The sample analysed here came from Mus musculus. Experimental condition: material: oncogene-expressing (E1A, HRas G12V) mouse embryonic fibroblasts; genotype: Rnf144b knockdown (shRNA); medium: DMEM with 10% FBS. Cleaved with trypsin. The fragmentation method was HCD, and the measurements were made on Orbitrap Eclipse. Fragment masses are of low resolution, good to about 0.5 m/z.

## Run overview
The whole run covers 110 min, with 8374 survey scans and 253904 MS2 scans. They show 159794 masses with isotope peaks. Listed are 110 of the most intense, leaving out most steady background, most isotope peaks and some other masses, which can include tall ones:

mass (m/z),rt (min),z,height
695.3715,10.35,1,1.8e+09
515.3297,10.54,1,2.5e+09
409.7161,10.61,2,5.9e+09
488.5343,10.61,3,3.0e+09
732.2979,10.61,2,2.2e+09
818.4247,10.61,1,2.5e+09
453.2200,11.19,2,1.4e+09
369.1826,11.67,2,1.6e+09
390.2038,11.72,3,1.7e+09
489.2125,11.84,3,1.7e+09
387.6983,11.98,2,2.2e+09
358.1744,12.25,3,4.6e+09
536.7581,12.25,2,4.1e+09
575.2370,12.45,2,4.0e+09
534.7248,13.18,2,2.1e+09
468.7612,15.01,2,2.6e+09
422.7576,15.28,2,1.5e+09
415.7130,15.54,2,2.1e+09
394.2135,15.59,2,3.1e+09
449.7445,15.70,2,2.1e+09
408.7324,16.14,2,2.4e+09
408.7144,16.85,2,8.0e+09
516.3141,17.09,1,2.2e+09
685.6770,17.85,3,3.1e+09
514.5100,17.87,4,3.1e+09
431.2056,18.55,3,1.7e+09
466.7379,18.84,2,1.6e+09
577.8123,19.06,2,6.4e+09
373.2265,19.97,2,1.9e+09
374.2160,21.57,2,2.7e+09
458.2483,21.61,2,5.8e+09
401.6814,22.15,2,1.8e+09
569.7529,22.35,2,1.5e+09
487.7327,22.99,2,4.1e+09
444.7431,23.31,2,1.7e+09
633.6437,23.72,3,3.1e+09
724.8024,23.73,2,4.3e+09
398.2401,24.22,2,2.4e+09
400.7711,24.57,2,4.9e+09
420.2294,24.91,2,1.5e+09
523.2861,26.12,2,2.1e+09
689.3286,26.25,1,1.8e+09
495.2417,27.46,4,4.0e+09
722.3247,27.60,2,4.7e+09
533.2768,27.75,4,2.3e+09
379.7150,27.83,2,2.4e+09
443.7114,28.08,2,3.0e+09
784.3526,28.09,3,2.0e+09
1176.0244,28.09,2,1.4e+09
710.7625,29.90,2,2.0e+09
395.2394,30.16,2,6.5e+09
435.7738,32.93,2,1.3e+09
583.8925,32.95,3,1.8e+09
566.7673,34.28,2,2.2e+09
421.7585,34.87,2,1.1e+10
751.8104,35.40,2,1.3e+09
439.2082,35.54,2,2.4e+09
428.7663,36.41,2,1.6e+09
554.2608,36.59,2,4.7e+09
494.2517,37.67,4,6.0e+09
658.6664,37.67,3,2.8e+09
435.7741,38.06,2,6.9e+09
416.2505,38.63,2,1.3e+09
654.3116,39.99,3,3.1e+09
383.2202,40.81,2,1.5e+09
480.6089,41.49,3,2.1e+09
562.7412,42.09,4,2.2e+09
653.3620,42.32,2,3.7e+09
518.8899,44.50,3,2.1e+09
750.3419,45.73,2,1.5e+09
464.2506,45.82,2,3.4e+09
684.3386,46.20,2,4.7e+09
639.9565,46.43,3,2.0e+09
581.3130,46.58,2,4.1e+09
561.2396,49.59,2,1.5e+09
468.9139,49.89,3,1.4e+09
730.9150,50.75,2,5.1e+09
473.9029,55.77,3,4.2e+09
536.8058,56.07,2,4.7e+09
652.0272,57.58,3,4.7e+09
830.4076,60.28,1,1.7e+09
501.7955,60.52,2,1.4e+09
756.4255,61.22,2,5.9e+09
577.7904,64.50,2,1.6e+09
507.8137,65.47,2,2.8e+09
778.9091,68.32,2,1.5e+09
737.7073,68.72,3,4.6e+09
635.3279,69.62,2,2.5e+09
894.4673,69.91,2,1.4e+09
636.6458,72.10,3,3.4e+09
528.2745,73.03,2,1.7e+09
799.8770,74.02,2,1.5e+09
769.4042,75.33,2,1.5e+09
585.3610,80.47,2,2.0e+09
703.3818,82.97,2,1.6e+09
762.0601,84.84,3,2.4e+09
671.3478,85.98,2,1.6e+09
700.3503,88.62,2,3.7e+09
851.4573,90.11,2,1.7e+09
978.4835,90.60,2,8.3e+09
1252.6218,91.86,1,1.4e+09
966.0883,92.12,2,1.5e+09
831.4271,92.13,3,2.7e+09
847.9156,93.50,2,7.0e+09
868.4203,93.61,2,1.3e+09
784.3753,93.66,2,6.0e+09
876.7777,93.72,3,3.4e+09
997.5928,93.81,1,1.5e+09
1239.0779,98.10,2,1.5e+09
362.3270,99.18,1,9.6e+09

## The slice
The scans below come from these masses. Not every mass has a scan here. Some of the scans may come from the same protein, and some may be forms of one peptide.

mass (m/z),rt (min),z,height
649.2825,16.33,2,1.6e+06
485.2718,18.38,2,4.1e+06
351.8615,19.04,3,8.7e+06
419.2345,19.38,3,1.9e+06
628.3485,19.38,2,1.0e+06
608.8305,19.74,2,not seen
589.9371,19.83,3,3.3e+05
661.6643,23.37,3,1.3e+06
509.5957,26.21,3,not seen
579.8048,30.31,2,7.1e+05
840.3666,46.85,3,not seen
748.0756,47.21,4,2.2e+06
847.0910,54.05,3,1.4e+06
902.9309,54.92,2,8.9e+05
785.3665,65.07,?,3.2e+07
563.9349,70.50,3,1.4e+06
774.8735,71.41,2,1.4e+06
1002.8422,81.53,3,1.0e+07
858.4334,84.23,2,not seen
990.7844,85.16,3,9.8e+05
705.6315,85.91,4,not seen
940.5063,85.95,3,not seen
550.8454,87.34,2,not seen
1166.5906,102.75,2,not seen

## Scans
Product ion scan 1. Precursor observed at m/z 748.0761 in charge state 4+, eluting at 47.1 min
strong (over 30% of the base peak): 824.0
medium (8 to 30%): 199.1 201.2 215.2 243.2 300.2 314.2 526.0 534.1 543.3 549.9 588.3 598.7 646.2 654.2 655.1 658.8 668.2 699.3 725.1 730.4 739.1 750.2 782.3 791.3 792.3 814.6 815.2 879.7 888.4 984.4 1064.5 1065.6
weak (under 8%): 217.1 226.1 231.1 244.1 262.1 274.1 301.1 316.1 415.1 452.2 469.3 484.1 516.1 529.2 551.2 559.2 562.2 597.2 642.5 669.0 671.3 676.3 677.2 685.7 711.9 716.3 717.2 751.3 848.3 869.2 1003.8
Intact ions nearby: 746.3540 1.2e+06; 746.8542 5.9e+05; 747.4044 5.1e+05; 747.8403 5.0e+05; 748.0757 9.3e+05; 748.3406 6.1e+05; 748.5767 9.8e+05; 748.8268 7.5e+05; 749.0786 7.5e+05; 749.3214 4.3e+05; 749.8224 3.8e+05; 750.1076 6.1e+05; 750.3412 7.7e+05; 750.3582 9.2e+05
Marked peaks: 415.1 -> y3 +HMK | 562.2 -> y4 +F | 792.3 -> y6 +DD | 588.3 -> y10(2+) | 668.2 -> y11(2+) +C[+57.0215] | 725.1 -> y12(2+) +I | 824.0 -> y14(2+) +PT | 549.9 -> y14(3+) | 888.4 -> y15(2+) +E | 226.1 -> b2 +KP | 469.3 -> b4 +EN | 782.3 -> b7 +PSE | 869.2 -> b8 +S | 984.4 -> b9 +D | 543.3 -> b10(2+) +T | 452.2 -> b4-17
ID: KPENPSESDTEEPTIC[+57.0215]GPTQDDFHMK
ID confidence: very high, 99%
Competing matches: n/a
Source protein: Protein SAAL1 (Saal1, Q9D2C2)

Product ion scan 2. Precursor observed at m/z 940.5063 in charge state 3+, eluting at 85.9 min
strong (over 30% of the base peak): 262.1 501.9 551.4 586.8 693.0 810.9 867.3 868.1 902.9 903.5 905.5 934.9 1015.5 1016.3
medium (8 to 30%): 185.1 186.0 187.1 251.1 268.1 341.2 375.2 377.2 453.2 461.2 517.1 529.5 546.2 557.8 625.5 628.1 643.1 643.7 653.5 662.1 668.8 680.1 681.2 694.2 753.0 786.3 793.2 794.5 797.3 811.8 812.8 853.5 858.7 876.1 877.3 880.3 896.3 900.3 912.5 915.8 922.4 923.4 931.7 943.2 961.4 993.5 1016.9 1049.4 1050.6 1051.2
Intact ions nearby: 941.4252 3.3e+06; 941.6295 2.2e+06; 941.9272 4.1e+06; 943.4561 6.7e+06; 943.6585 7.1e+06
Marked peaks: 262.1 -> y2 +SR | 377.2 -> y3 +D | 1015.5 -> y9 | 993.5 -> y19(2+) | 905.5 -> b8 | 453.2 -> b8(2+) | 501.9 -> b9(2+) +P | 551.4 -> b10(2+) +V | 586.8 -> b11(2+) +A | 693.0 -> b13(2+) +LV | 810.9 -> b15(2+) +VH | 867.3 -> b16(2+) +I | 902.9 -> b17(2+) +A | 934.9 -> precursor-18(3+)
ID: RYQAEADAPVALVVHIAPESVLIDSR
ID confidence: very high, 99%
Competing matches: n/a
Source protein: Zinc phosphodiesterase ELAC protein 2 (Elac2, Q80Y81)

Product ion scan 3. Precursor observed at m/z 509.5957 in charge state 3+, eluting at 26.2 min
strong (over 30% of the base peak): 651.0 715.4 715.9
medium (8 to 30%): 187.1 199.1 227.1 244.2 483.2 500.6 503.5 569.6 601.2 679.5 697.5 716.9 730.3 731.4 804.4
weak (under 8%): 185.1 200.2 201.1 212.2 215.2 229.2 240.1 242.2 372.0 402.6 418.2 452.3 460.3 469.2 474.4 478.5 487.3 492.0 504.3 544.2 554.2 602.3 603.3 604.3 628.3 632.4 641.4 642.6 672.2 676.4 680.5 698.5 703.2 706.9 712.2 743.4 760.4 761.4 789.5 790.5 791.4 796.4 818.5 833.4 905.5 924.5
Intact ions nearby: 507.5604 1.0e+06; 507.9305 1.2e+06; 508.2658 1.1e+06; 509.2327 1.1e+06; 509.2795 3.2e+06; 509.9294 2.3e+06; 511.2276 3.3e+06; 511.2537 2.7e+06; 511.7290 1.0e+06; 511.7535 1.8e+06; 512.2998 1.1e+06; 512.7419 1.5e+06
Marked peaks: 483.2 -> y4 | 554.2 -> y5 +A | 641.4 -> y6 +S | 924.5 -> y9 +PSV | 569.6 -> y11(2+) +GR | 651.0 -> y12(2+) +Y | 715.4 -> y13(2+) +E | 227.1 -> b2 +PE | 603.3 -> b5 +YGR | 487.3 -> b9(2+) | 628.3 -> b12(2+) +APN | 199.1 -> a2 | 604.3 -> b5 iso1
ID: PEYGRPSVSAPNPR
ID confidence: very high, 99%
Competing matches: n/a
Source protein: Valine--tRNA ligase (Vars1, Q9Z1Q9)

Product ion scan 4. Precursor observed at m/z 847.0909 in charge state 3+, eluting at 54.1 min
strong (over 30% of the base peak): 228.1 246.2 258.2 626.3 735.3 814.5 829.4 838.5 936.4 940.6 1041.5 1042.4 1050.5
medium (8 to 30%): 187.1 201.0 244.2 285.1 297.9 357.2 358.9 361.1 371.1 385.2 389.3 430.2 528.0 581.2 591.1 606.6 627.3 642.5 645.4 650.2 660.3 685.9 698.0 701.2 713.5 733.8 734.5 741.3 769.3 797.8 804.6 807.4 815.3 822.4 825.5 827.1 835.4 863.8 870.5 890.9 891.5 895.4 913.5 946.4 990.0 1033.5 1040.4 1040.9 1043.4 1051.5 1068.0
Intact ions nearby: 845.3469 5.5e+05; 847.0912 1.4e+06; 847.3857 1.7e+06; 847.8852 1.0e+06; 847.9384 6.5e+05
Marked peaks: 430.2 -> y4 | 626.3 -> y6 +PV | 713.5 -> y7 +S | 814.5 -> y8 +T | 913.5 -> y9 +V | 1042.4 -> y10 +E | 827.1 -> y16(2+) | 890.9 -> y17(2+) +K | 940.6 -> y18(2+) +V | 990.0 -> y19(2+) +V | 1040.9 -> y20(2+) +T | 187.1 -> b2 +GE | 258.2 -> b3 +A | 389.3 -> b4 +M | 660.3 -> b7 +ATV | 863.8 -> b17(2+) | 895.4 -> y9-18 | 371.1 -> b4-18 | 870.5 -> b9-17 | 815.3 -> y8 iso1 | 1043.4 -> y10 iso1
ID: GEAMATVVKPEESPAEVTSPVGPEK
ID confidence: very high, 99%
Competing matches: n/a
Source protein: SR-related and CTD-associated factor 4 (Scaf4, Q7TSH6)

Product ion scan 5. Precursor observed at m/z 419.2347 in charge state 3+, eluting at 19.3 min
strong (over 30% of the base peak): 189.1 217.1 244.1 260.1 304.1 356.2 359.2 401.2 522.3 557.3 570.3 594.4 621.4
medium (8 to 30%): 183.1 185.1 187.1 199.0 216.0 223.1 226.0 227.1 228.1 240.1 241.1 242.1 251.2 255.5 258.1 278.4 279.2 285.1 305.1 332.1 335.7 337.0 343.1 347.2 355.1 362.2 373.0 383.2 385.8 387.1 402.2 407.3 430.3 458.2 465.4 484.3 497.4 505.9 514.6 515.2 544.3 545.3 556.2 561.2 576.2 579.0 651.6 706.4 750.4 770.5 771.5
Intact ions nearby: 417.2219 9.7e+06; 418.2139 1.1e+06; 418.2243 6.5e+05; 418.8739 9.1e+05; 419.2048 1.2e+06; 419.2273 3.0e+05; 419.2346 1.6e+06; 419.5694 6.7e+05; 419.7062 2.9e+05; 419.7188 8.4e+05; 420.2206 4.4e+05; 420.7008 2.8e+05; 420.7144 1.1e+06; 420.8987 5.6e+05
Marked peaks: 260.1 -> y2 +LK | 359.2 -> y3 +V | 430.3 -> y4 +A | 544.3 -> y5 +N | 514.6 -> y9(2+) | 579.0 -> y10(2+) +K
ID: VKPEEENAVLK
ID confidence: very high, 99%
Competing matches: n/a
Source protein: Anaphase-promoting complex subunit 1 (Anapc1, P53995)

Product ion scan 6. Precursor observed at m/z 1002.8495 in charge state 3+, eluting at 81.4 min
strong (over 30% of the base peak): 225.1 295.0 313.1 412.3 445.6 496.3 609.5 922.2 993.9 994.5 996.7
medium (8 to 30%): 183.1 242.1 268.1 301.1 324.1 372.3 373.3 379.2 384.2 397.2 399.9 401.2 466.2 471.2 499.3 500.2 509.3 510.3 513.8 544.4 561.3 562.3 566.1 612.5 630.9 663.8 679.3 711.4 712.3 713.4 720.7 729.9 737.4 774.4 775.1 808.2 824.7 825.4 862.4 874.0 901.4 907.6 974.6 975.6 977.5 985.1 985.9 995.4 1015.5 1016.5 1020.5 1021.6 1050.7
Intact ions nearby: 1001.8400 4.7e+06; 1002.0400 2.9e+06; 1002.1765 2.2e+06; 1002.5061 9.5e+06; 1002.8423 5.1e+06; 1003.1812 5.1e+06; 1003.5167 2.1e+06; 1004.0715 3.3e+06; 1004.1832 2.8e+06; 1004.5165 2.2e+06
Marked peaks: 401.2 -> y3 +LLR | 737.4 -> y6 +HQA | 630.9 -> y17(3+) | 993.9 -> y18(2+) +P | 1050.7 -> y19(2+) +I | 313.1 -> b3 +PSQ | 412.3 -> b4 +V | 509.3 -> b5 +P | 679.3 -> b7 +AV | 907.6 -> b9 +EV | 1020.5 -> b10 +I | 295.0 -> b3-18 | 562.3 -> b6-18 | 384.2 -> y3-17 or a4 | 1021.6 -> b10 iso1
ID: PSQVPAVEVIPAGASYNPTFEDHQALLR
ID confidence: high, 90%
Competing matches: n/a
Source protein: Ribosome biogenesis protein NOP53 (Nop53, Q8BK35)

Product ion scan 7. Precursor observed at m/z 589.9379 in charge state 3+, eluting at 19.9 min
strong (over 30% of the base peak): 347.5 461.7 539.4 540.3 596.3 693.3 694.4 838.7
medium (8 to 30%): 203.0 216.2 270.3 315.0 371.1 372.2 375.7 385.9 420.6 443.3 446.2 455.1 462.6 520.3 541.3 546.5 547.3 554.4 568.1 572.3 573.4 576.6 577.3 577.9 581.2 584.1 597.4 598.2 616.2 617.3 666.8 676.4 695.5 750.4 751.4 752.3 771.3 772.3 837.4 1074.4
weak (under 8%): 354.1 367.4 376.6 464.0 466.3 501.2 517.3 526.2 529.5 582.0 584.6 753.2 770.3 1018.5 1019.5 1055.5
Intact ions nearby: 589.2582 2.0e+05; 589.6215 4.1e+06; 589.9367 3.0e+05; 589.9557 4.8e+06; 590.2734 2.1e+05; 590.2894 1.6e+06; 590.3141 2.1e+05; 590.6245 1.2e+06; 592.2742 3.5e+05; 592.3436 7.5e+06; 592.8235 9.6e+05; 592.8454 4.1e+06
Marked peaks: 371.1 -> y3 +PVR | 539.4 -> y5 +PA | 270.3 -> y5(2+) | 596.3 -> y6 +G | 693.3 -> y7 +P | 347.5 -> y7(2+) | 750.4 -> y8 +G | 375.7 -> y8(2+) | 837.4 -> y9 +S | 203.0 -> b2 +SD | 771.3 -> b8 | 466.3 -> b9(2+) +C[+57.0215] | 1018.5 -> b10 +S | 354.1 -> y3-17 | 584.1 -> precursor-18(3+)
ID: SDSEPTPGC[+57.0215]SGPGPAPVR
ID confidence: very high, 99%
Competing matches: n/a
Source protein: tRNA-splicing endonuclease subunit Sen15 (Tsen15, Q8R3W5)

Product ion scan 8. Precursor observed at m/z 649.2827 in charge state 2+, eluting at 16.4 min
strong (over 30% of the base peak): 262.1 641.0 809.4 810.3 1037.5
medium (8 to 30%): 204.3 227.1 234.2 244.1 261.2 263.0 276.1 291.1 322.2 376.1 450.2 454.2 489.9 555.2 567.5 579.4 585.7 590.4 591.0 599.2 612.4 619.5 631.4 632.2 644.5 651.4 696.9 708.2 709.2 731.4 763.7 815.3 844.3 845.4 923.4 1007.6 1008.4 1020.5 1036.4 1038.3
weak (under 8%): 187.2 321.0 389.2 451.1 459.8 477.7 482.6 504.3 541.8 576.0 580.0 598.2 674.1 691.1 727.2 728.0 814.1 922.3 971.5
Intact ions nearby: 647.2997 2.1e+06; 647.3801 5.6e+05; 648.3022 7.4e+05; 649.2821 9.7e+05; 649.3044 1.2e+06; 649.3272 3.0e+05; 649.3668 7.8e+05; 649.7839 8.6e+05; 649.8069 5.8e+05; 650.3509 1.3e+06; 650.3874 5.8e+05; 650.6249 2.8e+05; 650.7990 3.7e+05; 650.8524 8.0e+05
Marked peaks: 234.2 -> y2 +SK | 450.2 -> y4 +ES | 579.4 -> y5 +E | 708.2 -> y6 +E | 809.4 -> y7 +T | 922.3 -> y8 +L | 1036.4 -> y9 +N | 262.1 -> b2 +TC[+57.0215] | 376.1 -> b3 +N | 244.1 -> b2-18
ID: TC[+57.0215]NLTEEESSK
ID confidence: very high, 99%
Competing matches: n/a
Source protein: Ubiquitin carboxyl-terminal hydrolase 34 (Usp34, Q6ZQ93)

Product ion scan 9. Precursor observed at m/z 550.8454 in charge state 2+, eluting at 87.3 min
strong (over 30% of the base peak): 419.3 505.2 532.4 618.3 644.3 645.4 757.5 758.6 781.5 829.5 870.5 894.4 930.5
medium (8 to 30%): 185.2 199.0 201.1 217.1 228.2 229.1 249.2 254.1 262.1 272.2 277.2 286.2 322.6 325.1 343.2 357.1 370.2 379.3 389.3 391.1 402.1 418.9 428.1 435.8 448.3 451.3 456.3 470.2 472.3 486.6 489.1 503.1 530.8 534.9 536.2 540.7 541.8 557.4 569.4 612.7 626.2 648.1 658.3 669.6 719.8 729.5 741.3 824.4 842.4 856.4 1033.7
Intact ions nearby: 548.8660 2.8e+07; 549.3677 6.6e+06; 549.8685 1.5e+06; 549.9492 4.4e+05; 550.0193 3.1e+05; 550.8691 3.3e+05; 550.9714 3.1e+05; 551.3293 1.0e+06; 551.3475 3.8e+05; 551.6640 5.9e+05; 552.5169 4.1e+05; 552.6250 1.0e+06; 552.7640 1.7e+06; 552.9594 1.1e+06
Marked peaks: 419.3 -> y3 +PFR | 532.4 -> y4 +L | 645.4 -> y5 +L | 829.5 -> y7 +AL | 930.5 -> y8 +T | 272.2 -> b3 +AVT | 343.2 -> b4 +A | 456.3 -> b5 +L | 569.4 -> b6 +L | 254.1 -> b3-18 | 325.1 -> b4-18 | 541.8 -> precursor-18(2+)
ID: AVTALLLPFR
ID confidence: very high, 99%
Competing matches: n/a
Source protein: Valine--tRNA ligase (Vars1, Q9Z1Q9)

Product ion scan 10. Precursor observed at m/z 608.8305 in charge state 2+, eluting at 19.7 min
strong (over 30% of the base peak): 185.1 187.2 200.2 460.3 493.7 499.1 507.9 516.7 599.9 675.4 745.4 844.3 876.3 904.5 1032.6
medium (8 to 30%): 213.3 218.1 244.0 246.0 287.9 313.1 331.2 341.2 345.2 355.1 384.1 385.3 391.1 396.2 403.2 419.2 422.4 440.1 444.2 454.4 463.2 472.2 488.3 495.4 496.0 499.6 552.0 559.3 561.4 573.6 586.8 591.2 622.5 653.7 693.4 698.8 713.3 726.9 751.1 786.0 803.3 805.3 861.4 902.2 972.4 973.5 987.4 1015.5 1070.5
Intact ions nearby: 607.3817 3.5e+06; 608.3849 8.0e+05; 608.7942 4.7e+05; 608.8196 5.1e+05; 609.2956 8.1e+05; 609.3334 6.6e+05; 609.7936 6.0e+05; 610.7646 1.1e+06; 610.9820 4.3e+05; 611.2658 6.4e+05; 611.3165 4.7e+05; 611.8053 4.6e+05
Marked peaks: 345.2 -> y3 +VVK | 561.4 -> y5 +SE | 675.4 -> y6 +N | 803.3 -> y7 +Q | 904.5 -> y8 +T | 1032.6 -> y9 +Q | 516.7 -> y9(2+) | 185.1 -> b2 +AL | 313.1 -> b3 +Q | 1070.5 -> b10 | 1015.5 -> y9-17 | 396.2 -> b4-18 | 599.9 -> precursor-18(2+)
ID: ALQTQNSEVVK
ID confidence: very high, 99%
Competing matches: n/a
Source protein: Metal-response element-binding transcription factor 2 (Mtf2, Q02395)

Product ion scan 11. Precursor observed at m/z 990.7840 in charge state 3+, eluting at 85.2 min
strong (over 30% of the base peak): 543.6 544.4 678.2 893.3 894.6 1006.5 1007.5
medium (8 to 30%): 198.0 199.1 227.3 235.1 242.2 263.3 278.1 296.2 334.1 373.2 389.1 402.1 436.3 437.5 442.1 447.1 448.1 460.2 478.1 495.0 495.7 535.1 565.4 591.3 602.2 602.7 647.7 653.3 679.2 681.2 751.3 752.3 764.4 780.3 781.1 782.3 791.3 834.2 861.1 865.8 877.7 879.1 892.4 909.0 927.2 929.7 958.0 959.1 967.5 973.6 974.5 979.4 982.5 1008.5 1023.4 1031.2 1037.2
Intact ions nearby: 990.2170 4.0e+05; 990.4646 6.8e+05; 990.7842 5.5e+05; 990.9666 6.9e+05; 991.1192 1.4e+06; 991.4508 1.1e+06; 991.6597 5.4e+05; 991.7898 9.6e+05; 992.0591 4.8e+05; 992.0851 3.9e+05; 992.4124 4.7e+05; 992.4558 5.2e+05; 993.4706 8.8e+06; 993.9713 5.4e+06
Marked peaks: 436.3 -> y3 +TC[+57.0215]R | 565.4 -> y4 +E | 678.2 -> y5 +L | 791.3 -> y6 +L | 892.4 -> y7 +T | 543.6 -> y9(2+) +PP | 681.2 -> b6 | 780.3 -> b7 +V | 893.3 -> b8 +L | 1006.5 -> b9 +L | 647.7 -> b11(2+) +QC[+57.0215] | 478.1 -> b4-18 | 535.1 -> b5-18 | 679.2 -> y5 iso1
ID: NEDHGQVLLQC[+57.0215]LC[+57.0215]DSDPPTLLETC[+57.0215]R
ID confidence: very high, 99%
Competing matches: n/a
Source protein: Protein SAAL1 (Saal1, Q9D2C2)

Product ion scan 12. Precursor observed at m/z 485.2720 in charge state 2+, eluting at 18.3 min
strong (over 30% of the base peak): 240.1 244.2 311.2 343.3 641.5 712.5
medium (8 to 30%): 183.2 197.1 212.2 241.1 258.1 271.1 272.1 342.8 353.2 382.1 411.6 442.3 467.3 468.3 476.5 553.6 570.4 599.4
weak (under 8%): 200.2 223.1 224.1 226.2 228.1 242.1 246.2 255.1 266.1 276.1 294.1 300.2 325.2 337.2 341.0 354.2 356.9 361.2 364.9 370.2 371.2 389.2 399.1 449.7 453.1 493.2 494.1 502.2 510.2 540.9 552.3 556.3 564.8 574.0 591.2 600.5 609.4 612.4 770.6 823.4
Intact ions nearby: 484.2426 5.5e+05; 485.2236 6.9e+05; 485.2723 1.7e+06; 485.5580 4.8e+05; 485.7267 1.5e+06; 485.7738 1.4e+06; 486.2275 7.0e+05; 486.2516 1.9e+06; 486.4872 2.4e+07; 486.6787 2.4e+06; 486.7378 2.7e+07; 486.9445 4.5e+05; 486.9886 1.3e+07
Marked peaks: 246.2 -> y2 +VK | 343.3 -> y3 +P | 442.3 -> y4 +V | 570.4 -> y5 +Q | 641.5 -> y6 +A | 712.5 -> y7 +A | 258.1 -> b2 +EQ | 823.4 -> b8 | 240.1 -> b2-18 | 311.2 -> b3-18 | 382.1 -> b4-18 | 609.4 -> b6-18 | 599.4 -> a6 | 476.5 -> precursor-18(2+)
ID: EQAAQVPVK
ID confidence: very high, 99%
Competing matches: n/a
Source protein: Protein PRRC2B (Prrc2b, Q7TPM1)

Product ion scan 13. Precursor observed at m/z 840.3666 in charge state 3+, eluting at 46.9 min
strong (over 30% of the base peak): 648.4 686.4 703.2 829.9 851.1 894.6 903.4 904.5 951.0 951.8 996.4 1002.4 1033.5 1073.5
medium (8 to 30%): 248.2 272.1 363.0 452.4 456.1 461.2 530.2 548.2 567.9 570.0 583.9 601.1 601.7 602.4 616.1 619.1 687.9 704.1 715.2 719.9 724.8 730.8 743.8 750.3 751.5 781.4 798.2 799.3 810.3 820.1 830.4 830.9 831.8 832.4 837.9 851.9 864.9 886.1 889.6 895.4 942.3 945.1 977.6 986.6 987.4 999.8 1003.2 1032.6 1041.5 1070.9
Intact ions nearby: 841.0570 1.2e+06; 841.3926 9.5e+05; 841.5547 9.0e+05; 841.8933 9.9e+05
Marked peaks: 456.1 -> y4 | 616.1 -> y5 +C[+57.0215] | 703.2 -> y6 +S | 903.4 -> y8 +SL | 452.4 -> y8(2+) | 1002.4 -> y9 +V | 1073.5 -> y10 +A | 743.8 -> y14(2+) | 851.1 -> y16(2+) +SQ | 894.6 -> y17(2+) +S | 951.0 -> y18(2+) +L | 986.6 -> y19(2+) +A | 719.9 -> y21(3+) +GQ | 248.2 -> b2 +SC[+57.0215] | 363.0 -> b3 +D | 548.2 -> b5 +GQ | 619.1 -> b6 +A | 1032.6 -> b20(2+) | 530.2 -> b5-18 | 601.1 -> b6-18 | 704.1 -> y6 iso1 | 1003.2 -> y9 iso1
ID: SC[+57.0215]DGQALSSQDPEAAVSLSC[+57.0215]GHSR
ID confidence: very high, 99%
Competing matches: n/a
Source protein: Ubiquitin carboxyl-terminal hydrolase 34 (Usp34, Q6ZQ93)

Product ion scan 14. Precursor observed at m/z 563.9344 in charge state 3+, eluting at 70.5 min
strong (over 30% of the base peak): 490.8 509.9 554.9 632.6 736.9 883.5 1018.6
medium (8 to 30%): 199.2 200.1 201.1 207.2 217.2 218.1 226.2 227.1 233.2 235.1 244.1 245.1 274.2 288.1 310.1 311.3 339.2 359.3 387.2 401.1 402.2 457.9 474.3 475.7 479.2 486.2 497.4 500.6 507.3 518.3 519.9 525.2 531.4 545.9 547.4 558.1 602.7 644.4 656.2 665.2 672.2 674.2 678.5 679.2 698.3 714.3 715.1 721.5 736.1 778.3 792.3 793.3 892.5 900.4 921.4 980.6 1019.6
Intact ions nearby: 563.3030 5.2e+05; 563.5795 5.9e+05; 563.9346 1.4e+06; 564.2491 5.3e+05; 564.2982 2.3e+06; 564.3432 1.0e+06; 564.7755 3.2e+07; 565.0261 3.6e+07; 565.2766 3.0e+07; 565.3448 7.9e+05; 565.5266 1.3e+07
Marked peaks: 359.3 -> y3 +ALR | 474.3 -> y4 +D | 632.6 -> y6 +GT | 792.3 -> y7 +C[+57.0215] | 921.4 -> y8 +E | 1018.6 -> y9 +P | 509.9 -> y9(2+) | 679.2 -> y13(2+) | 1019.6 -> y9 iso1
ID: ADFPAGIPEC[+57.0215]GTDALR
ID confidence: very high, 99%
Competing matches: n/a
Source protein: Valine--tRNA ligase (Vars1, Q9Z1Q9)

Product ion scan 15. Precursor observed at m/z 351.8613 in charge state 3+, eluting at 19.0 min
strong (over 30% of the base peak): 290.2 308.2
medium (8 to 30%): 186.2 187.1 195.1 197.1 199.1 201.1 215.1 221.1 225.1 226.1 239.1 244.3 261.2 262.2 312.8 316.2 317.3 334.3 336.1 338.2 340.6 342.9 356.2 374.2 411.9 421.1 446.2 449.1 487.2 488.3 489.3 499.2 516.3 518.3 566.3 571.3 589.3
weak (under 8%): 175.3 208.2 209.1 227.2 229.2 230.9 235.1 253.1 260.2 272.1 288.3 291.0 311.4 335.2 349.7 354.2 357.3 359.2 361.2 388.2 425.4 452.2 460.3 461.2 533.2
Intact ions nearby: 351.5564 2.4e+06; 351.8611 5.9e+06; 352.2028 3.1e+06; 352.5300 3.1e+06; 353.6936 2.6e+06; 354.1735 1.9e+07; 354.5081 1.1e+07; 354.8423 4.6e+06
Marked peaks: 261.2 -> y2 +NK | 374.2 -> y3 +L | 487.2 -> y4 +L | 244.3 -> y4(2+) | 312.8 -> y5(2+) +H | 340.6 -> b6(2+) | 186.2 -> a2 | 308.2 -> y8-18(3+) or y8-17(3+) | 356.2 -> y6(2+) or y3-18
ID: NVESHLLNK
ID confidence: very high, 99%
Competing matches: n/a
Source protein: Anaphase-promoting complex subunit 1 (Anapc1, P53995)

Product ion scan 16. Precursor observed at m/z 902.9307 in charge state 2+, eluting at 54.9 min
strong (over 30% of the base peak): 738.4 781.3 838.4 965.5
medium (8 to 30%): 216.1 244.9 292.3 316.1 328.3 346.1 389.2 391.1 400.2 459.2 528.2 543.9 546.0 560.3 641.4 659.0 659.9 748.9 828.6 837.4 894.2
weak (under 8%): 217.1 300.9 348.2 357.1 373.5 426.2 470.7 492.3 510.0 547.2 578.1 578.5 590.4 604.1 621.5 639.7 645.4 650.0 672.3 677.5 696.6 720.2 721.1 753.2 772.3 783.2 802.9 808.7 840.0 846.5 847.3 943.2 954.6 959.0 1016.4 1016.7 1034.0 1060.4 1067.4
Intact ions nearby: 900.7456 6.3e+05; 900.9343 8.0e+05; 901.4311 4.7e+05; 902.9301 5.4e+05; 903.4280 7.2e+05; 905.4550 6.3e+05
Marked peaks: 391.1 -> y3 +SER | 528.2 -> y4 +H | 641.4 -> y5 +I | 738.4 -> y6 +P | 837.4 -> y7 +V | 965.5 -> y8 +Q | 781.3 -> y13(2+) | 244.9 -> b2 +DE | 346.1 -> b3 +T | 578.1 -> b5 +MT | 1067.4 -> b9 | 459.2 -> b4-18 | 560.3 -> b5-18 | 894.2 -> precursor-18(2+)
ID: DETMTVYQVPIHSER
ID confidence: very high, 99%
Competing matches: n/a
Source protein: Zinc phosphodiesterase ELAC protein 2 (Elac2, Q80Y81)

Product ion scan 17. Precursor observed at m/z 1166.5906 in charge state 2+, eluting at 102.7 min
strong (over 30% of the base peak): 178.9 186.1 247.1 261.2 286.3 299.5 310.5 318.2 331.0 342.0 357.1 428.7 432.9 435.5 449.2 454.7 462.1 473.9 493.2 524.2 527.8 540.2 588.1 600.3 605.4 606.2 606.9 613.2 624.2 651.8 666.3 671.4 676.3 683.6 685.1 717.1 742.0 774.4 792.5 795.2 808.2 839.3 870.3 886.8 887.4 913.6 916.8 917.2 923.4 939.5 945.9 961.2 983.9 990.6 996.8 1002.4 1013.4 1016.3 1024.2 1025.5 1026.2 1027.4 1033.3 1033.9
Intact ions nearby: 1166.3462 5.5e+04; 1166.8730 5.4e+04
Marked peaks: 671.4 -> y5 | 774.4 -> b7
ID: C[+57.0215]DAGWLADGSVRYPISRPRR
ID confidence: high, 90%
Competing matches: n/a
Source protein: Hyaluronan and proteoglycan link protein 1 (Hapln1, Q9QUP5)

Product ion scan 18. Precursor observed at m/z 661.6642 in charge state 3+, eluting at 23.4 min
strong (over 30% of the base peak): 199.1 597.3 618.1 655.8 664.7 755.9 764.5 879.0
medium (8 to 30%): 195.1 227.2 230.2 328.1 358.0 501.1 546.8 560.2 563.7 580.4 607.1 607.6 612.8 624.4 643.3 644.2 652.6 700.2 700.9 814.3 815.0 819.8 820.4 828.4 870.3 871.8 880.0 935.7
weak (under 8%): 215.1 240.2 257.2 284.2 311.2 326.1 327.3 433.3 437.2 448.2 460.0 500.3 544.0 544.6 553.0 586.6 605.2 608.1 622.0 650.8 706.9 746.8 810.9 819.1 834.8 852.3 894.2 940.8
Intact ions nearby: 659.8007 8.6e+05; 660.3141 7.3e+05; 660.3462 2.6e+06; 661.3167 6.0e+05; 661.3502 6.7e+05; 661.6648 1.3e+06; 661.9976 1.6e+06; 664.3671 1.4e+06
Marked peaks: 500.3 -> y4 | 563.7 -> y9(2+) | 607.1 -> y10(2+) +S | 664.7 -> y11(2+) +D | 700.2 -> y12(2+) +A | 764.5 -> y13(2+) +Q | 828.4 -> y14(2+) +Q | 879.0 -> y15(2+) +T | 935.7 -> y16(2+) +L | 624.4 -> y16(3+) | 227.2 -> b2 +LL | 328.1 -> b3 +T | 257.2 -> y2-18 | 199.1 -> a2 | 655.8 -> precursor-18(3+)
ID: LLTQQADSPEDREPQQK
ID confidence: very high, 99%
Competing matches: n/a
Source protein: Zinc phosphodiesterase ELAC protein 2 (Elac2, Q80Y81)

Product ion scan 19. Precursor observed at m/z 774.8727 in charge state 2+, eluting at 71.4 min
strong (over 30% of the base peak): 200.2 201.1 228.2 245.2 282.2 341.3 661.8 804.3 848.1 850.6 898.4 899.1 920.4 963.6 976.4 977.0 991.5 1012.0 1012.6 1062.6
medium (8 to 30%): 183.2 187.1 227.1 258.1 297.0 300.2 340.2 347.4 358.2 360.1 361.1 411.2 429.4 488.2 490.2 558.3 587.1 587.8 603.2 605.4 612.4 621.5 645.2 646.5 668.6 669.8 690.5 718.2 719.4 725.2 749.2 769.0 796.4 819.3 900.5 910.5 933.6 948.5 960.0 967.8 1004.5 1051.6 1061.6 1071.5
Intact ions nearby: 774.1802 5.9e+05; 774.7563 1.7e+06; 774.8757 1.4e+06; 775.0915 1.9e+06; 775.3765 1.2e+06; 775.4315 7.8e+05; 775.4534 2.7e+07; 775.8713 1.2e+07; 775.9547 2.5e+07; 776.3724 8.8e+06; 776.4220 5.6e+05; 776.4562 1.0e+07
Marked peaks: 490.2 -> y4 | 603.2 -> y5 +L | 690.5 -> y6 +S | 819.3 -> y7 +E | 920.4 -> y8 +T | 991.5 -> y9 +A | 245.2 -> b2 +ED | 358.2 -> b3 +L | 429.4 -> b4 +A | 558.3 -> b5 +E | 227.1 -> b2-18 | 340.2 -> b3-18 | 411.2 -> b4-18
ID: EDLAEATESLESVR
ID confidence: very high, 99%
Competing matches: n/a
Source protein: Calcium uniporter regulatory subunit MCUb, mitochondrial (Mcub, Q810S1)

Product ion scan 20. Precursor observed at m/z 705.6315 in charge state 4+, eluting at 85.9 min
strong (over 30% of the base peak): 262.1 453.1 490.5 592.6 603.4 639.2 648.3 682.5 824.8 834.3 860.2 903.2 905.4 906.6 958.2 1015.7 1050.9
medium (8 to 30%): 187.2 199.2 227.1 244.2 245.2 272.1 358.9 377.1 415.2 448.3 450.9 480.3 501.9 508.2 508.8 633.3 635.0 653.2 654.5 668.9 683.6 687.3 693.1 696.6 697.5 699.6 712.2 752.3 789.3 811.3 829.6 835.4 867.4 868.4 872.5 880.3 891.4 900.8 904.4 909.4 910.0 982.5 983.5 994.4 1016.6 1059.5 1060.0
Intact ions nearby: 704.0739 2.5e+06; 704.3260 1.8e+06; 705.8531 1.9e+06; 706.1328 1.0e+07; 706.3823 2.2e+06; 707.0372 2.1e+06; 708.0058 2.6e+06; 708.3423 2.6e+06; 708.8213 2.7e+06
The same neutral mass as scan 2, in a different charge state and at about the same time. Recurring here: scan 2's b8(2+), b9(2+), b13(2+), b16(2+), b17(2+), y2, y3 and y9.
Marked peaks: 262.1 -> y2 +SR | 377.1 -> y3 +D | 603.4 -> y5 +LI | 789.3 -> y7 +SV | 1015.7 -> y9 +PE | 668.9 -> y12(2+) +HIA | 824.8 -> y15(2+) +LVV | 860.2 -> y16(2+) +A | 909.4 -> y17(2+) +V | 958.2 -> y18(2+) +P | 639.2 -> y18(3+) | 448.3 -> b3 +RYQ | 648.3 -> b5 +AE | 834.3 -> b7 +AD | 905.4 -> b8 +A | 453.1 -> b8(2+) | 501.9 -> b9(2+) +P | 693.1 -> b13(2+) | 867.4 -> b16(2+) +VHI | 903.2 -> b17(2+) +A | 1059.5 -> b20(2+) +PES | 1050.9 -> y20(2+) or b20-18(2+) | 835.4 -> b7 iso1 | 906.6 -> b8 iso1 | 1016.6 -> y9 iso1
ID: RYQAEADAPVALVVHIAPESVLIDSR
ID confidence: very high, 99%
Competing matches: n/a
Source protein: Zinc phosphodiesterase ELAC protein 2 (Elac2, Q80Y81)

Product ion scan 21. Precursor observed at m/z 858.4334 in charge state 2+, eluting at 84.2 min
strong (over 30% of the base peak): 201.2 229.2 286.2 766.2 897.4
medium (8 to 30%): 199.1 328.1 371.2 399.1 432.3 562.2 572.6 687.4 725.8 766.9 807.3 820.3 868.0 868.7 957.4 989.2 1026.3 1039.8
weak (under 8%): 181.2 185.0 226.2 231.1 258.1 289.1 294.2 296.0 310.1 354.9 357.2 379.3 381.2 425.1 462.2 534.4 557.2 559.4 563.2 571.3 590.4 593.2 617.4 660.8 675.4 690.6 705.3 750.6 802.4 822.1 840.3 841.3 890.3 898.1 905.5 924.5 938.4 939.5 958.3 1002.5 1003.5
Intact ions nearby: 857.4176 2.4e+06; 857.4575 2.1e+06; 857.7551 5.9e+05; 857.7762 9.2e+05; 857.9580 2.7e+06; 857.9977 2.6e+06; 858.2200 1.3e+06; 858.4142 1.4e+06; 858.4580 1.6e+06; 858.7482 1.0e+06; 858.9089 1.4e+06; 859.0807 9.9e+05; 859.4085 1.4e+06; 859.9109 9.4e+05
Marked peaks: 289.1 -> y2 +NR | 590.4 -> y5 +SVD | 687.4 -> y6 +P | 897.4 -> y8 +PL | 1026.3 -> y9 +E | 229.2 -> b2 +DL | 328.1 -> b3 +V | 310.1 -> b3-18 | 571.3 -> b5-18 | 802.4 -> b7-17 | 201.2 -> a2
ID: DLVFNTEPLPSVDNR
ID confidence: very high, 99%
Competing matches: n/a
Source protein: Ubiquitin carboxyl-terminal hydrolase 34 (Usp34, Q6ZQ93)

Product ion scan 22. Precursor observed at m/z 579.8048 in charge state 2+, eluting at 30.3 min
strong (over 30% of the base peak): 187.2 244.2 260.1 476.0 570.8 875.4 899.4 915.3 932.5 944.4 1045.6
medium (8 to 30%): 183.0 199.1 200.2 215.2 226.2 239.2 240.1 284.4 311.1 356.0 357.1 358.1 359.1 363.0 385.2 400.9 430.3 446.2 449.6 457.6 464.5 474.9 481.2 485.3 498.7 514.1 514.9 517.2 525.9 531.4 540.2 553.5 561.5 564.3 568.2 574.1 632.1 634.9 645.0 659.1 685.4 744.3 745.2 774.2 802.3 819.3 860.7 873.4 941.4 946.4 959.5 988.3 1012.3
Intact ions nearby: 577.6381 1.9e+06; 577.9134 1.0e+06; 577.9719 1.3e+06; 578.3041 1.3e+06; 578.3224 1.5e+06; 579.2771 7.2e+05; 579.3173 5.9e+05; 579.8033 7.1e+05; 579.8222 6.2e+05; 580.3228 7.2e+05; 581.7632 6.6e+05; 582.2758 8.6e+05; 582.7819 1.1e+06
Marked peaks: 244.2 -> y2 +PK | 359.1 -> y3 +D | 446.2 -> y4 +S | 517.2 -> y5 +A | 774.2 -> y7 +EQ | 875.4 -> y8 +T | 988.3 -> y9 +L | 1045.6 -> y10 +G | 385.2 -> b4 | 514.1 -> b5 +E | 915.3 -> b9 | 1012.3 -> b10 +P | 226.2 -> y2-18 | 570.8 -> precursor-18(2+)
ID: LGLTEQASDPK
ID confidence: very high, 99%
Competing matches: n/a
Source protein: Telomeric repeat-binding factor 2-interacting protein 1 (Terf2ip, Q91VL8)

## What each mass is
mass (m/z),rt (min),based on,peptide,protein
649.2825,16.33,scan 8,TC[+57.0215]NLTEEESSK,Usp34
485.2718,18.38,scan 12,EQAAQVPVK,Prrc2b
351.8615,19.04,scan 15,NVESHLLNK,Anapc1
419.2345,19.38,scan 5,VKPEEENAVLK,Anapc1
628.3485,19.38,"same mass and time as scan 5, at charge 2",VKPEEENAVLK,Anapc1
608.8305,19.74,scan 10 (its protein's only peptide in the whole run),ALQTQNSEVVK,Mtf2 (rests on one peptide)
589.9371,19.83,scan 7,SDSEPTPGC[+57.0215]SGPGPAPVR,Tsen15
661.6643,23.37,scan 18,LLTQQADSPEDREPQQK,Elac2
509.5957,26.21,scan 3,PEYGRPSVSAPNPR,Vars1
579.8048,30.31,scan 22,LGLTEQASDPK,Terf2ip
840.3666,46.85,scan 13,SC[+57.0215]DGQALSSQDPEAAVSLSC[+57.0215]GHSR,Usp34
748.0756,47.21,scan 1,KPENPSESDTEEPTIC[+57.0215]GPTQDDFHMK,Saal1
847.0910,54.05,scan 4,GEAMATVVKPEESPAEVTSPVGPEK,Scaf4
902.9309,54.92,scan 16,DETMTVYQVPIHSER,Elac2
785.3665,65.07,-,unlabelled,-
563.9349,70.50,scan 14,ADFPAGIPEC[+57.0215]GTDALR,Vars1
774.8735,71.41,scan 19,EDLAEATESLESVR,Mcub
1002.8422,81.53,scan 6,PSQVPAVEVIPAGASYNPTFEDHQALLR,Nop53
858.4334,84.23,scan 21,DLVFNTEPLPSVDNR,Usp34
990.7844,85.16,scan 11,NEDHGQVLLQC[+57.0215]LC[+57.0215]DSDPPTLLETC[+57.0215]R,Saal1
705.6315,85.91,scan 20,RYQAEADAPVALVVHIAPESVLIDSR,Elac2
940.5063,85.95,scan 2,RYQAEADAPVALVVHIAPESVLIDSR,Elac2
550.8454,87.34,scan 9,AVTALLLPFR,Vars1
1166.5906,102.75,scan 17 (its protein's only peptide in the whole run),C[+57.0215]DAGWLADGSVRYPISRPRR,Hapln1 (rests on one peptide)

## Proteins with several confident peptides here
- Scans 1 and 11: 2 peptides of Protein SAAL1 (Saal1, Q9D2C2). These scans cover residues 134-158 and 369-394 of its 474 residues.
- Scans 2, 16, 18 and 20: 3 peptides of Zinc phosphodiesterase ELAC protein 2 (Elac2, Q80Y81). These scans cover residues 167-181, 324-349 and 790-806 of its 831 residues.
- Scans 3, 9 and 14: 3 peptides of Valine--tRNA ligase (Vars1, Q9Z1Q9). These scans cover residues 164-173, 320-333 and 907-922 of its 1263 residues.
- Scans 5 and 15: 2 peptides of Anaphase-promoting complex subunit 1 (Anapc1, P53995). These scans cover residues 274-284 and 718-726 of its 1944 residues.
- Scans 8, 13 and 21: 3 peptides of Ubiquitin carboxyl-terminal hydrolase 34 (Usp34, Q6ZQ93). These scans cover residues 131-141, 700-714 and 3521-3544 of its 3582 residues.